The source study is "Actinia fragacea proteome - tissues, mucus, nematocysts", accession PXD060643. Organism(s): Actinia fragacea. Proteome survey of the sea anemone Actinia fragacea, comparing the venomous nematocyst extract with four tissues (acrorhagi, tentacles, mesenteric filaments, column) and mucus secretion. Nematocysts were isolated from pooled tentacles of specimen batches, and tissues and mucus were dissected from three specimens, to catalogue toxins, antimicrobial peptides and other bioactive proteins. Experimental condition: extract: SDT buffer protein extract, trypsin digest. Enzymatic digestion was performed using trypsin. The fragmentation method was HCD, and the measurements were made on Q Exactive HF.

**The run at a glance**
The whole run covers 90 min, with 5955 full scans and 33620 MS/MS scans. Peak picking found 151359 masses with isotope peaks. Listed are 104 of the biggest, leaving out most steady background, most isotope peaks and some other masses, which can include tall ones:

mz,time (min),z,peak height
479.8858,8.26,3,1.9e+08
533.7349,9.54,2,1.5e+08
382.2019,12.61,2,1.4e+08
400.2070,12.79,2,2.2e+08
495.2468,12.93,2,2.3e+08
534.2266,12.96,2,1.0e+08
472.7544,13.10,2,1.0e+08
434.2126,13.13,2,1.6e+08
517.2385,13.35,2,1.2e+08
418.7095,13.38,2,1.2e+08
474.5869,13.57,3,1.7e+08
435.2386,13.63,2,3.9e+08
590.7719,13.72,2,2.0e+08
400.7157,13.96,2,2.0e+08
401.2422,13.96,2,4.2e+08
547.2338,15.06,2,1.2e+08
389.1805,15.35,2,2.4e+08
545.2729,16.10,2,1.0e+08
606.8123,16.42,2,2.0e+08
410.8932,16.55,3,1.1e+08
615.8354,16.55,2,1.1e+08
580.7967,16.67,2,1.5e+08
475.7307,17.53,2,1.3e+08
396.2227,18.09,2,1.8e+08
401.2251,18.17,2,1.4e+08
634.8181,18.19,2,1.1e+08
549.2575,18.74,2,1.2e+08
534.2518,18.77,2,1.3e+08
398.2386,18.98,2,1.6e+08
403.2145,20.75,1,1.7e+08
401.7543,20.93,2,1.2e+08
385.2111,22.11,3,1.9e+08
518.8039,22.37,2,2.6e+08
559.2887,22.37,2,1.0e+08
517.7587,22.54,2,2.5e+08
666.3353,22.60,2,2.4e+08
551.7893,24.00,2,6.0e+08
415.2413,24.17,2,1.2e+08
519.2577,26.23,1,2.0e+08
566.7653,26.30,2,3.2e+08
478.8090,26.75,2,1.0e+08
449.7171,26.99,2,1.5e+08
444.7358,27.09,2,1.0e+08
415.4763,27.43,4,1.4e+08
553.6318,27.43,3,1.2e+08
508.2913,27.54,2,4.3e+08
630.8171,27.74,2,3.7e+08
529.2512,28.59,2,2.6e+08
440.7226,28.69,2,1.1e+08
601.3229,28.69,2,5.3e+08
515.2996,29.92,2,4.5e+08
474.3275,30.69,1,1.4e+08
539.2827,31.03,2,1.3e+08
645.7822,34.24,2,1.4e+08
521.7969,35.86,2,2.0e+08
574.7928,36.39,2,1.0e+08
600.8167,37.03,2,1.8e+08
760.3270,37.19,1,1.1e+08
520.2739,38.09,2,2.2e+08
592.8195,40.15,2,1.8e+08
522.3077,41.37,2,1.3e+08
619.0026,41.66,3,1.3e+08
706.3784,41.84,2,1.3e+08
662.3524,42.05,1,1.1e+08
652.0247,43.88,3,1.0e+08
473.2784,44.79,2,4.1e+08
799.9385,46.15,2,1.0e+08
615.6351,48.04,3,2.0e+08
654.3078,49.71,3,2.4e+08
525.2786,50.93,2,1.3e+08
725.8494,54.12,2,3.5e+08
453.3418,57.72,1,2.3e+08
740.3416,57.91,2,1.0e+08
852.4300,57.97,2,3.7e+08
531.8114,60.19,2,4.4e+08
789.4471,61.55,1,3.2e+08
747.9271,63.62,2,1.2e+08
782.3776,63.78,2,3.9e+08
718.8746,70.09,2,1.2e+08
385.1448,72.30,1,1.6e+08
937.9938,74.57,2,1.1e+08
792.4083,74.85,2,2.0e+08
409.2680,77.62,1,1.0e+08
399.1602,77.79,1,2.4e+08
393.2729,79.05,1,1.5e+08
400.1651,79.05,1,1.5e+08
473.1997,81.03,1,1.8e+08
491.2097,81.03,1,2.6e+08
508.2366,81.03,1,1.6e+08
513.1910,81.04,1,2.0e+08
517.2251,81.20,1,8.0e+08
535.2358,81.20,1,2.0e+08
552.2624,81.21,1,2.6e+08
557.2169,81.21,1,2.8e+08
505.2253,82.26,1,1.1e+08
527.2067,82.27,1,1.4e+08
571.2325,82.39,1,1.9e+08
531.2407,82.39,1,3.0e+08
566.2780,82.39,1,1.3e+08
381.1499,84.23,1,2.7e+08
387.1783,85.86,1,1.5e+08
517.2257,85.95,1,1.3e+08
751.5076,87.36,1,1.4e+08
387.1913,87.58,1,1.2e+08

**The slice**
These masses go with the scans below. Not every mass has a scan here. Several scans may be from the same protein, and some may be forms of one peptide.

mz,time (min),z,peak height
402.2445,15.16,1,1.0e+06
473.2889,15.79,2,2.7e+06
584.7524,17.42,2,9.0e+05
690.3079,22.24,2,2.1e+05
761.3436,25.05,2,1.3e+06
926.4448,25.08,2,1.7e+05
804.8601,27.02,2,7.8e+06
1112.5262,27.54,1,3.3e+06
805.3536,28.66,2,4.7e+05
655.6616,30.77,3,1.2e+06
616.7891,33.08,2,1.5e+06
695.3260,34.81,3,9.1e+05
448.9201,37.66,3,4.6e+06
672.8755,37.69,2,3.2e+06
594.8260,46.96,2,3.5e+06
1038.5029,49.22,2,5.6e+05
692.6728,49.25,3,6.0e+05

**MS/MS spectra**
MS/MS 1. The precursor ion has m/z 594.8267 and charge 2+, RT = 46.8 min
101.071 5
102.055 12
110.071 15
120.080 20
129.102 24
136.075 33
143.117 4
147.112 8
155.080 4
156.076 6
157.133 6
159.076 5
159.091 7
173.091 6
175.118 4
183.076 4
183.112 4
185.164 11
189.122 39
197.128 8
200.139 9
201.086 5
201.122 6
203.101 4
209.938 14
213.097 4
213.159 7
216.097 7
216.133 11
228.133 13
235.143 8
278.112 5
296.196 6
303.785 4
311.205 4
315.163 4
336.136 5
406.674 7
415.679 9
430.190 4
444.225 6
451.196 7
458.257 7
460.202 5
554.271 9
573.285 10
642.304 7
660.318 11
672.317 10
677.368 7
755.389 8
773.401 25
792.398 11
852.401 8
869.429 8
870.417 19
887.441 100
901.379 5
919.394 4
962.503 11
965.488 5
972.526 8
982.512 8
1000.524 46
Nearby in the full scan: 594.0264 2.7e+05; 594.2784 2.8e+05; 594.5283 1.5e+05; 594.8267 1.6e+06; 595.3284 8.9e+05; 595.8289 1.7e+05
Matches:
* SKLEDSLNIVA: firm
From: Rootletin-like isoform X2 (LOC116290534, A0A6P8HLA1, Actinia tenebrosa)
Interpreted peaks: b(8) = 887.441, b(9) = 1000.524, y(2) = 189.122, b(7) = 773.401, b(8)-NH3 = 870.417, internal LN = 228.133, imm(E) = 102.055, b(6) = 660.318, internal IV-CO = 185.164, b(2) = 216.133, b(5) = 573.285, internal LN-CO = 200.139, b(9)-H2O = 982.512, a(9) = 972.526, b(8)-H2O = 869.429, b(7)-H2O = 755.389, b(6)-H2O = 642.304, b(4) = 458.257, internal IV = 213.159, internal SL = 201.122, b(8)++ = 444.225, internal DSLN = 430.190, b(3)-H2O = 311.205, internal SLN = 315.163, internal SL-H2O = 183.112

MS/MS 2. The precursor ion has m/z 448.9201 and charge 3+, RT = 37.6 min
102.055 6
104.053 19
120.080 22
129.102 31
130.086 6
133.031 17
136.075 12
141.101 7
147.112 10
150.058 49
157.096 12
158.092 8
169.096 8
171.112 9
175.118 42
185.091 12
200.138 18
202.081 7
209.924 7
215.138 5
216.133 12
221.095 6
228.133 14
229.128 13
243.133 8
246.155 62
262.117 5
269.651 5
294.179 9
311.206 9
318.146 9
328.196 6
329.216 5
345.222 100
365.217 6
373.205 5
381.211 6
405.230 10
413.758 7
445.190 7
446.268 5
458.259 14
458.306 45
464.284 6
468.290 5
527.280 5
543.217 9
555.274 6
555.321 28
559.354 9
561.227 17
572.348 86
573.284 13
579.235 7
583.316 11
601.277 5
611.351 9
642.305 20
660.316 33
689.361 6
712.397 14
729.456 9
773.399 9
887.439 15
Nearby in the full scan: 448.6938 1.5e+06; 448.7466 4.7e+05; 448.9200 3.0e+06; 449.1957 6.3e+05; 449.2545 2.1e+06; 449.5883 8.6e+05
Compared with scan 1, this peptide measures about 156.10 Da heavier. The peaks in common include that scan's b(2), b(4), b(5), b(6), b(7) and b(8). Shifted by that mass: scan 1's y(2) to 345.222 (y(3) here).
Matches:
* SKLEDSLNIVAR: firm
From: Rootletin-like isoform X2 (LOC116290534, A0A6P8HLA1, Actinia tenebrosa)
Interpreted peaks: y(3) = 345.222, y(5) = 572.348, y(2) = 246.155, y(4) = 458.306, y(1) = 175.118, b(6) = 660.316, y(5)-NH3 = 555.321, b(6)-H2O = 642.305, internal LN-CO = 200.138, b(8) = 887.439, b(4) = 458.259, internal LN = 228.133, b(5) = 573.284, y(2)-NH3 = 229.128, b(2) = 216.133, b(7) = 773.399, internal VA = 171.112, b(3)-H2O = 311.206, internal LE = 243.133, y(1)-NH3 = 158.092, internal LEDS = 445.190, b(5)-H2O = 555.274, imm(E) = 102.055, y(3)-NH3 = 328.196, internal LE-CO = 215.138, b(3) = 329.216

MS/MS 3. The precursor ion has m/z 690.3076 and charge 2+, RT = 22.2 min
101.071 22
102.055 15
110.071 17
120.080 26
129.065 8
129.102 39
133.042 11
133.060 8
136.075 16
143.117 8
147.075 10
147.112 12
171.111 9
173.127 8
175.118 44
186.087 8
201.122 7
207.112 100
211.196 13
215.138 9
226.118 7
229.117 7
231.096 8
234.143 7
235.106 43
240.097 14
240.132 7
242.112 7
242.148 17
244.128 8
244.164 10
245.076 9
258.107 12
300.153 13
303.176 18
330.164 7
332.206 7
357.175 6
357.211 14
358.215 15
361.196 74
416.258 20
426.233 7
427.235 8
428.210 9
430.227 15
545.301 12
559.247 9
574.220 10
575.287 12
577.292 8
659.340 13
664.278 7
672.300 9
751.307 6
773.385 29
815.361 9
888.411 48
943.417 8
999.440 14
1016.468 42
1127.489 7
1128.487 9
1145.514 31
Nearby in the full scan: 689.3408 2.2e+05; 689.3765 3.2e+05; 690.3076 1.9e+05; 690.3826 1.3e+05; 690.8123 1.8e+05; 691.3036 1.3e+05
Matches:
* SFEQDNNELQR: firm
From: Rootletin-like isoform X2 (LOC116290534, A0A6P8HLA1, Actinia tenebrosa)
Interpreted peaks: a(2) = 207.112, y(7) = 888.411, y(1) = 175.118, b(2) = 235.106, y(8) = 1016.468, y(9) = 1145.514, y(6) = 773.385, imm(F) = 120.080, imm(Q) = 101.071, y(3) = 416.258, y(2) = 303.176, internal LQ = 242.148, imm(E) = 102.055, internal EQ-H2O = 240.097, y(8)-NH3 = 999.440, y(5) = 659.340, y(4) = 545.301, internal EQ = 258.107, y(9)-NH3 = 1128.487, internal NEL = 357.175

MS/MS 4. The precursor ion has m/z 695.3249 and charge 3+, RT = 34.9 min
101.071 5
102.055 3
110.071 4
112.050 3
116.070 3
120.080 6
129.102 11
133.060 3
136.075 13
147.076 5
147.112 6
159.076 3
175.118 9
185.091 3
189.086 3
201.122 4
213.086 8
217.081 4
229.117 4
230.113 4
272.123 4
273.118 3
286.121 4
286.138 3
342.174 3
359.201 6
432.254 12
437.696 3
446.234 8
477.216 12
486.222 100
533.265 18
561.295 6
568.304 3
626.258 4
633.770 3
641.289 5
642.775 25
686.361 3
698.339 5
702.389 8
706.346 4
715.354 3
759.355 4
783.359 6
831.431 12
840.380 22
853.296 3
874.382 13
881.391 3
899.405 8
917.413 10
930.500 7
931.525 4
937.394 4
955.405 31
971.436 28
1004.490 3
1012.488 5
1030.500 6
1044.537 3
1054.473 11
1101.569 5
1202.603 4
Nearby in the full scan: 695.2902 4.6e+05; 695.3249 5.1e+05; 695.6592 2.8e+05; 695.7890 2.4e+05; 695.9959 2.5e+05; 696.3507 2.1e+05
Matches:
* ESQKLEDSIVDGSYSSPSR: good
From: Rootletin-like isoform X2 (LOC116290534, A0A6P8HLA1, Actinia tenebrosa)
Interpreted peaks: y(9) = 955.405, y(8) = 840.380, y(5) = 533.265, imm(Y) = 136.075, y(10) = 1054.473, b(8) = 917.413, y(1) = 175.118, y(4) = 446.234, b(8)-H2O = 899.405, b(9) = 1030.500, y(3) = 359.201, y(7) = 783.359, b(9)-H2O = 1012.488, imm(Q) = 101.071, y(9)-H2O = 937.394, b(2) = 217.081, internal VDG = 272.123, b(5)-H2O = 568.304, a(2) = 189.086, a(1) = 102.055, y(3)-NH3 = 342.174, b(6) = 715.354

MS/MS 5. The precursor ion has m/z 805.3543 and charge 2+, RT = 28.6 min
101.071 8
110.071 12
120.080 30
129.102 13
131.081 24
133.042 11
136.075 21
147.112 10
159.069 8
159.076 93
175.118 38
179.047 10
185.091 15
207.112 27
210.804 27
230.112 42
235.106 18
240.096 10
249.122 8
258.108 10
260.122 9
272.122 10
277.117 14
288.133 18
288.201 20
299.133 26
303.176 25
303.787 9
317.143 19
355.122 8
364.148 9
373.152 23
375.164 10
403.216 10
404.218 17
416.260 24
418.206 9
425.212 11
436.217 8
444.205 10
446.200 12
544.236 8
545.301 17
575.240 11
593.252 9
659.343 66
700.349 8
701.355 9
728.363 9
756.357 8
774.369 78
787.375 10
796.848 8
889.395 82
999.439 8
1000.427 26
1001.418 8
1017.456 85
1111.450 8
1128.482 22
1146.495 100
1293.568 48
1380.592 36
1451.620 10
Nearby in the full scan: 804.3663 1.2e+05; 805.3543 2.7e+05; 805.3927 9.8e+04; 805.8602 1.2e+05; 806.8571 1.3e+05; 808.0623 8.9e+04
Relative to scan 3, the neutral mass is about 230.09 Da heavier. Recurring here: scan 3's y(1), y(2), y(3), y(4) and y(5).
Matches:
* SAASFEQDN[Deamidated]NELQR: good
From: Rootletin-like isoform X2 (LOC116290534, A0A6P8HLA1, Actinia tenebrosa)
Interpreted peaks: y(9) = 1146.495, b(2) = 159.076, y(8) = 1017.456, y(7) = 889.395, y(6) = 774.369, y(5) = 659.343, y(10) = 1293.568, b(3) = 230.112, y(1) = 175.118, y(11) = 1380.592, imm(F) = 120.080, internal SF-CO = 207.112, b(4)-H2O = 299.133, y(8)-NH3 = 1000.427, y(2) = 303.176, y(3) = 416.260, a(2) = 131.081, y(9)-H2O = 1128.482, b(4) = 317.143, internal SF = 235.106, y(4) = 545.301, internal FE = 277.117, b(5)-H2O = 446.200, b(6)-H2O = 575.240, y(12) = 1451.620, internal EQ = 258.108, internal EQ-H2O = 240.096, b(6) = 593.252, internal SFE = 364.148, y(8)-H2O = 999.439, imm(Q) = 101.071, internal FE-CO = 249.122, p-NH3++ = 796.848, y(6)-H2O = 756.357

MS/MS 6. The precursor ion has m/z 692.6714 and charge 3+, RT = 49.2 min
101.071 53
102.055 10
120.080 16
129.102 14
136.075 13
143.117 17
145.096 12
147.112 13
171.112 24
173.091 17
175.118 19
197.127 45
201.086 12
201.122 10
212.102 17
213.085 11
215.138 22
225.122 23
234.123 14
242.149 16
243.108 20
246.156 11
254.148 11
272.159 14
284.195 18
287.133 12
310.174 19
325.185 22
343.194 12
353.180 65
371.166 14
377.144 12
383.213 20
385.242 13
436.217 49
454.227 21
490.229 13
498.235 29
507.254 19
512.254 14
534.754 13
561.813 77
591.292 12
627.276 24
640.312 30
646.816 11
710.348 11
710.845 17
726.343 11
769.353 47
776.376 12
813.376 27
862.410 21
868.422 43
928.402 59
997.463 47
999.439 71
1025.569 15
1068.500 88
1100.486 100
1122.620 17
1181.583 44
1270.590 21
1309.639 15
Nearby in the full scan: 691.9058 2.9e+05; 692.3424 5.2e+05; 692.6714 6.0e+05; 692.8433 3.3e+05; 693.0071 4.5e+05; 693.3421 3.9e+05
Matches:
* [Gln->pyro-Glu]-QLQTANQQLAEVEQEHAR: firm
From: Rootletin-like isoform X2 (LOC116290534, A0A6P8HLA1, Actinia tenebrosa)
Interpreted peaks: y(9) = 1068.500, b(3) = 353.180, imm(Q) = 101.071, b(4)-H2O = 436.217, y(6) = 769.353, y(8) = 997.463, a(2) = 197.127, y(10) = 1181.583, y(7) = 868.422, y(5) = 640.312, b(2) = 225.122, a(3) = 325.185, b(4) = 454.227, y(15)++ = 862.410, y(3) = 383.213, internal NQ = 243.108, y(1) = 175.118, b(5)-H2O = 507.254, y(12)-NH3++ = 710.845, internal TA = 173.091, internal LQ = 242.149, y(11) = 1309.639, y(4) = 512.254, internal NQQ = 371.166, y(9)++ = 534.754, y(8)-H2O++ = 490.229, internal TAN = 287.133, internal AE = 201.086, internal LQT = 343.194, internal TA-CO = 145.096, y(13)++ = 776.376, y(10)++ = 591.292, y(12)-H2O++ = 710.348, y(11)-NH3++ = 646.816, y(2) = 246.156, imm(E) = 102.055

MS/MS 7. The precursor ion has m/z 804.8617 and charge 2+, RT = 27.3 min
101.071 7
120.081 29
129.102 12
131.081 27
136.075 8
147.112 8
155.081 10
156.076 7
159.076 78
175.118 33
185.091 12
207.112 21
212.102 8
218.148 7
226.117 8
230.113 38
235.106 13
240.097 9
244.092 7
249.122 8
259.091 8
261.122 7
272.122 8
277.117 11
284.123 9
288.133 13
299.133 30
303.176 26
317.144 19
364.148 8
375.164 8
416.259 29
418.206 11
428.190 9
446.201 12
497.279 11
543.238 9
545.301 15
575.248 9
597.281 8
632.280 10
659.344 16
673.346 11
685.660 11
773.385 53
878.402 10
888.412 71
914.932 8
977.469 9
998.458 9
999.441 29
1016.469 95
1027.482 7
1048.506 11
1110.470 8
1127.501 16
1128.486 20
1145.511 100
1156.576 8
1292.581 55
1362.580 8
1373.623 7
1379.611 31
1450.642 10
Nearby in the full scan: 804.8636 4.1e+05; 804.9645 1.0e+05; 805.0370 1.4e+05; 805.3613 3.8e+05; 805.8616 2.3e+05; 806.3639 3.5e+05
Against scan 5, the neutral mass is about 0.99 Da lighter. The peaks in common include scan 5's b(2), b(3), b(4), y(1), y(2), y(3), y(4) and y(5). Moved by the same mass: that scan's y(6) to 773.385, y(7) to 888.412, y(8) to 1016.469, y(9) to 1145.511, y(10) to 1292.581.
Matches:
* SAASFEQDNNELQR: firm
From: Rootletin-like isoform X2 (LOC116290534, A0A6P8HLA1, Actinia tenebrosa)
Interpreted peaks: y(9) = 1145.511, y(8) = 1016.469, b(2) = 159.076, y(7) = 888.412, y(10) = 1292.581, y(6) = 773.385, b(3) = 230.113, y(1) = 175.118, y(11) = 1379.611, b(4)-H2O = 299.133, imm(F) = 120.081, y(8)-NH3 = 999.441, y(3) = 416.259, a(2) = 131.081, y(2) = 303.176, internal SF-CO = 207.112, y(9)-NH3 = 1128.486, b(4) = 317.144, y(9)-H2O = 1127.501, y(5) = 659.344, y(4) = 545.301, internal SF = 235.106, b(5)-H2O = 446.201, internal FE = 277.117, y(12) = 1450.642, y(8)-H2O = 998.458, b(6)-H2O = 575.248, b(3)-H2O = 212.102, y(11)-NH3 = 1362.580, internal FE-CO = 249.122, internal SFE = 364.148, internal QD = 244.092, imm(Q) = 101.071

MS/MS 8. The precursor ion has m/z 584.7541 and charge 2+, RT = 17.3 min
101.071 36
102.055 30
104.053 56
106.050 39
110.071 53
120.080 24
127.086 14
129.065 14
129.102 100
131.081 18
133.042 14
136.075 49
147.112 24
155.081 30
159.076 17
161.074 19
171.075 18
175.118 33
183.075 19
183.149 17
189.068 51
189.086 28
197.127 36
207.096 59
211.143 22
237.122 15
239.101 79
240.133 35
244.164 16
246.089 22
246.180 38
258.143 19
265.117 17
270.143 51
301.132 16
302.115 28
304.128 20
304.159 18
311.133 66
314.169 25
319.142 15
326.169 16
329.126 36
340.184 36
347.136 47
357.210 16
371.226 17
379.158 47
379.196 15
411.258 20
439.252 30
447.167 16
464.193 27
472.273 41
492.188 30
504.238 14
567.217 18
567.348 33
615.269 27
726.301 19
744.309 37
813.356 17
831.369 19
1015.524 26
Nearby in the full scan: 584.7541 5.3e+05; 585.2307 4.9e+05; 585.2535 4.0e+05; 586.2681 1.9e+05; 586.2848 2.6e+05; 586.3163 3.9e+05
Matches:
* EKLESDEMTS: firm
From: Rootletin-like isoform X2 (LOC116290534, A0A6P8HLA1, Actinia tenebrosa)
Interpreted peaks: y(2) = 207.096, imm(M) = 104.053, y(1) = 106.050, b(2)-H2O = 240.133, a(1) = 102.055, y(2)-H2O = 189.086, b(7) = 831.369, b(2) = 258.143, b(3) = 371.226, b(7)-H2O = 813.356

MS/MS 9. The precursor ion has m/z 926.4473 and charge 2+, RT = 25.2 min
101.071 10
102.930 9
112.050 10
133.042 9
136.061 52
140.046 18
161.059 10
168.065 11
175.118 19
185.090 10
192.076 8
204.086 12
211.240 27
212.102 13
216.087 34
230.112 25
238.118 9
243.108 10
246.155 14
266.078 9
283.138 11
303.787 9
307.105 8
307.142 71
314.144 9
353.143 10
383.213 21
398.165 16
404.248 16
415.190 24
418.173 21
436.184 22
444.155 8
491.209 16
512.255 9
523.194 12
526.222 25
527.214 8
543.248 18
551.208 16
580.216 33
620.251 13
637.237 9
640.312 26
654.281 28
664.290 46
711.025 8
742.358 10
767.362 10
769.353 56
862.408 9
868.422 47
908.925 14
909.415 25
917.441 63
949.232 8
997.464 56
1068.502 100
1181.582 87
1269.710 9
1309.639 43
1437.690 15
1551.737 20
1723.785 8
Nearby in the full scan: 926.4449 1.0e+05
Compared with scan 6, this peptide measures about 224.11 Da lighter. The peaks in common include scan 6's y(4), y(5), y(6), y(7), y(8), y(9), y(10) and y(11). Moved by the same mass: that scan's b(4) to 230.112 (b(2) here).
Matches:
* QTANQQLAEVEQEHAR: firm
From: Rootletin-like isoform X2 (LOC116290534, A0A6P8HLA1, Actinia tenebrosa)
Interpreted peaks: y(9) = 1068.502, y(10) = 1181.582, p-H2O++ = 917.441, y(6) = 769.353, y(8) = 997.464, y(7) = 868.422, y(11) = 1309.639, b(6)-NH3 = 654.281, y(5) = 640.312, b(2) = 230.112, b(5)-NH3 = 526.222, b(4) = 415.190, y(3) = 383.213, y(13) = 1551.737, y(1) = 175.118, b(5) = 543.248, b(4)-NH3 = 398.165, y(12) = 1437.690, y(2) = 246.155, b(2)-H2O = 212.102, b(3)-H2O = 283.138, a(1) = 101.071, internal NQ = 243.108, b(7)-NH3 = 767.362, internal ANQ = 314.144, y(4) = 512.255

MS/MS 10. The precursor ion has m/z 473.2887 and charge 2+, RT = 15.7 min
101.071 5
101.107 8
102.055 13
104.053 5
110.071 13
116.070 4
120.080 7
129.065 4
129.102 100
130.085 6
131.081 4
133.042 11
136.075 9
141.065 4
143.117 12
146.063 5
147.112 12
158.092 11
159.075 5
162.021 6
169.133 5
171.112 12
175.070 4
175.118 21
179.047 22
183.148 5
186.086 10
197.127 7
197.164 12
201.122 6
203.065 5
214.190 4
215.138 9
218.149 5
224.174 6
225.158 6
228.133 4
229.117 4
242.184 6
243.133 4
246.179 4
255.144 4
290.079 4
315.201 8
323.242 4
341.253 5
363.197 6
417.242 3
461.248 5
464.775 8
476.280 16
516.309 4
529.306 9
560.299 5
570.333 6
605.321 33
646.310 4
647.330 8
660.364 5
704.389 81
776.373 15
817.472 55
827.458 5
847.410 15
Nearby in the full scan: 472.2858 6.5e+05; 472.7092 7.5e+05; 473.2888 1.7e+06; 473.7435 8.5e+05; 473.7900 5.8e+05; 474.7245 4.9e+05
Matches:
* KLVELTSR: firm
From: Rootletin-like isoform X2 (LOC116290534, A0A6P8HLA1, Actinia tenebrosa)
Interpreted peaks: y(6) = 704.389, y(7) = 817.472, y(5) = 605.321, y(1) = 175.118, y(4) = 476.280, imm(E) = 102.055, y(1)-NH3 = 158.092, p-NH3++ = 464.775, a(1) = 101.107, b(2)-H2O = 224.174, b(2)-NH3 = 225.158, b(2) = 242.184, y(3) = 363.197, b(3) = 341.253, b(3)-H2O = 323.242, a(2) = 214.190

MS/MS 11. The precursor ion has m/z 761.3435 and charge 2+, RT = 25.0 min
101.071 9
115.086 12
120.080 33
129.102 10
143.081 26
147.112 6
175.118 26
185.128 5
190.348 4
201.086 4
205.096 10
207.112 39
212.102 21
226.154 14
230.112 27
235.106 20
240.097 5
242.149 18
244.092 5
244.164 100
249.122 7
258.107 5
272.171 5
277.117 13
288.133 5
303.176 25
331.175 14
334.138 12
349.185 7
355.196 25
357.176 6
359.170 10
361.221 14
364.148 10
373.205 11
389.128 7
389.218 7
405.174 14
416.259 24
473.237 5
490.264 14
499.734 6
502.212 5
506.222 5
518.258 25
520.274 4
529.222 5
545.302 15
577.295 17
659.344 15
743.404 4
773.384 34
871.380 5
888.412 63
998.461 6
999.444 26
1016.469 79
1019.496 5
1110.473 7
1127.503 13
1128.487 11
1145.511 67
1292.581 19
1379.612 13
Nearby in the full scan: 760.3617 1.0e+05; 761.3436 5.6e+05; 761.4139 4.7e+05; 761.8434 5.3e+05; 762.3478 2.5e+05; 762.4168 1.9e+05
Against scan 7, the neutral mass is about 87.04 Da lighter. Shared peaks include that scan's y(4), y(5), y(6), y(7), y(8), y(9), y(10) and y(11). Shifted by that mass: scan 7's b(3) to 143.081 (b(2) here), b(4) to 230.112 (b(3) here).
Matches:
* AASFEQDNNELQR: firm
From: Rootletin-like isoform X2 (LOC116290534, A0A6P8HLA1, Actinia tenebrosa)
Interpreted peaks: y(8) = 1016.469, y(9) = 1145.511, y(7) = 888.412, internal SF-CO = 207.112, y(6) = 773.384, imm(F) = 120.080, b(3) = 230.112, y(8)-NH3 = 999.444, b(2) = 143.081, y(1) = 175.118, y(2) = 303.176, y(3) = 416.259, b(3)-H2O = 212.102, internal SF = 235.106, y(10) = 1292.581, internal LQ = 242.149, y(5) = 659.344, y(4) = 545.302, internal FEQ = 405.174, y(11) = 1379.612, internal FE = 277.117, y(9)-H2O = 1127.503, a(2) = 115.086, y(9)-NH3 = 1128.487, internal SFE = 364.148, b(4)-H2O = 359.170, imm(Q) = 101.071, internal FE-CO = 249.122, internal NEL = 357.176, y(8)-H2O++ = 499.734, y(8)-H2O = 998.461, internal EQ = 258.107, y(7)-NH3 = 871.380, b(5) = 506.222, internal EQ-H2O = 240.097, internal QD = 244.092

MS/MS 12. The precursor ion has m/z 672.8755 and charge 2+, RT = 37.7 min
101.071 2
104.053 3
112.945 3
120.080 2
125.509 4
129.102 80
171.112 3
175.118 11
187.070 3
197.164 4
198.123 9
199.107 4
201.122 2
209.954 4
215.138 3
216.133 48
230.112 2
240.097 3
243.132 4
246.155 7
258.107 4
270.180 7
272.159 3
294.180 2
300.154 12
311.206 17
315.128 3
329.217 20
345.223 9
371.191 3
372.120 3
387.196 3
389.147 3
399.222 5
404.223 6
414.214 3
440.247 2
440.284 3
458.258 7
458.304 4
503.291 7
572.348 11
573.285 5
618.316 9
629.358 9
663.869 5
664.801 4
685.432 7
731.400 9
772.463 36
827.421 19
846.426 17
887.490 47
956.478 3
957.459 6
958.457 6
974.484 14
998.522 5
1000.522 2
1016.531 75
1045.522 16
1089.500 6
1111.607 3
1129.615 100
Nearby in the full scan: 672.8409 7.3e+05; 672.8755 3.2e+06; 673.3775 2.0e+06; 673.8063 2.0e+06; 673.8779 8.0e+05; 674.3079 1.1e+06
Same neutral mass as scan 2, in a different charge state and at about the same time. Shared peaks include scan 2's b(3), b(4), b(5), y(1), y(2), y(3), y(4) and y(5).
Matches:
* SKLEDSLNIVAR: firm
From: Rootletin-like isoform X2 (LOC116290534, A0A6P8HLA1, Actinia tenebrosa)
Interpreted peaks: y(10) = 1129.615, y(9) = 1016.531, b(2) = 216.133, y(8) = 887.490, y(7) = 772.463, b(3) = 329.217, b(3)-H2O = 311.206, y(5) = 572.348, y(1) = 175.118, y(11)++ = 629.358, b(2)-H2O = 198.123, y(3) = 345.223, y(6) = 685.432, b(4) = 458.258, y(2) = 246.155, y(9)-H2O = 998.522, b(5) = 573.285, p-H2O++ = 663.869, b(2)-NH3 = 199.107, y(4) = 458.304, internal LE = 243.132, internal VA = 171.112, internal LE-CO = 215.138, y(10)-H2O = 1111.607, internal LNIV = 440.284, b(9) = 1000.522, b(4)-H2O = 440.247, internal SL = 201.122
Likely interfering peptide: QEMMPETLPDR, charge 2, m/z 673.80; its peaks: b(2) = 258.107, y(3) = 387.196, b(3) = 389.147, y(7) = 827.421, y(8) = 958.457, y(9) = 1089.500

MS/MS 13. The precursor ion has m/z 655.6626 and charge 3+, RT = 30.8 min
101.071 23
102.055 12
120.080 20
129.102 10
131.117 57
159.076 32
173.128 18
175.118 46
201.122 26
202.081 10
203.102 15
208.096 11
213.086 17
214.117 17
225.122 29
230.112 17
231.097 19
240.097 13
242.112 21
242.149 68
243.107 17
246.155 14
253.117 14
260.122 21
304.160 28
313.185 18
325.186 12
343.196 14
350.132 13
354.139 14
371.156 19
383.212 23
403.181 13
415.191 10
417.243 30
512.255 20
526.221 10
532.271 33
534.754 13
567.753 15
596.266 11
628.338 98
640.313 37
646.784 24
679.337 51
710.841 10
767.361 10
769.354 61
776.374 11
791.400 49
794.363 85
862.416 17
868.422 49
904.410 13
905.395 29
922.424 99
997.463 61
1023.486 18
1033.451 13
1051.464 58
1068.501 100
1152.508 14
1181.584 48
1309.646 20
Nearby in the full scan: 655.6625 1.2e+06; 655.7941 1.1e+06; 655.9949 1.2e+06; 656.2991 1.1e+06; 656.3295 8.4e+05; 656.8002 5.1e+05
Compared with scan 9, the neutral mass is about 113.09 Da heavier. Recurring here: scan 9's y(4), y(5), y(6), y(7), y(8), y(9), y(10) and y(11). Moved by the same mass: scan 9's b(2) to 343.196 (b(3) here).
Matches:
* LQTANQQLAEVEQEHAR: firm
From: Rootletin-like isoform X2 (LOC116290534, A0A6P8HLA1, Actinia tenebrosa)
Interpreted peaks: y(9) = 1068.501, b(2) = 242.149, y(8) = 997.463, y(6) = 769.354, y(7) = 868.422, y(10) = 1181.584, y(1) = 175.118, y(5) = 640.313, b(2)-NH3 = 225.122, y(3) = 383.212, imm(Q) = 101.071, y(11) = 1309.646, y(4) = 512.255, internal QLA = 313.185, y(15)++ = 862.416, y(2) = 246.155, b(3) = 343.196, y(9)++ = 534.754, b(3)-H2O = 325.186, imm(E) = 102.055, y(13)++ = 776.374, b(7)-NH3 = 767.361, internal QTAN = 415.191, y(12)-NH3++ = 710.841

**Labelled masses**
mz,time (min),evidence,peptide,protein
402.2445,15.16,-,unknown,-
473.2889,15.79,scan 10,KLVELTSR,Rootletin-like isoform X2 (A0A6P8HLA1)
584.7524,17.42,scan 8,EKLESDEMTS,Rootletin-like isoform X2 (A0A6P8HLA1)
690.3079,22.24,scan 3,SFEQDNNELQR,Rootletin-like isoform X2 (A0A6P8HLA1)
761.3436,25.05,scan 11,AASFEQDNNELQR,Rootletin-like isoform X2 (A0A6P8HLA1)
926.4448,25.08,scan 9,QTANQQLAEVEQEHAR,Rootletin-like isoform X2 (A0A6P8HLA1)
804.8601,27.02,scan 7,SAASFEQDNNELQR,Rootletin-like isoform X2 (A0A6P8HLA1)
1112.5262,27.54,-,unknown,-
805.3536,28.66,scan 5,SAASFEQDN[Deamidated]NELQR,Rootletin-like isoform X2 (A0A6P8HLA1)
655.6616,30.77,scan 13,LQTANQQLAEVEQEHAR,Rootletin-like isoform X2 (A0A6P8HLA1)
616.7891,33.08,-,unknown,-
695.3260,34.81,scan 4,ESQKLEDSIVDGSYSSPSR,Rootletin-like isoform X2 (A0A6P8HLA1)
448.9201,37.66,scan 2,SKLEDSLNIVAR,Rootletin-like isoform X2 (A0A6P8HLA1)
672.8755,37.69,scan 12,SKLEDSLNIVAR,Rootletin-like isoform X2 (A0A6P8HLA1)
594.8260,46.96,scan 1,SKLEDSLNIVA,Rootletin-like isoform X2 (A0A6P8HLA1)
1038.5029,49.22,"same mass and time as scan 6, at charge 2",[Gln->pyro-Glu]-QLQTANQQLAEVEQEHAR,Rootletin-like isoform X2 (A0A6P8HLA1)
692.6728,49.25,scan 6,[Gln->pyro-Glu]-QLQTANQQLAEVEQEHAR,Rootletin-like isoform X2 (A0A6P8HLA1)

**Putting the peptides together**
- Scans 1, 2, 3, 4, 5, 6, 7, 8, 9, 10, 11, 12 and 13: 11 peptides of Rootletin-like isoform X2 (LOC116290534, A0A6P8HLA1, Actinia tenebrosa). These scans cover residues 1930-1939, 1951-1990, 2064-2075 and 2087-2105 of its 2150 residues.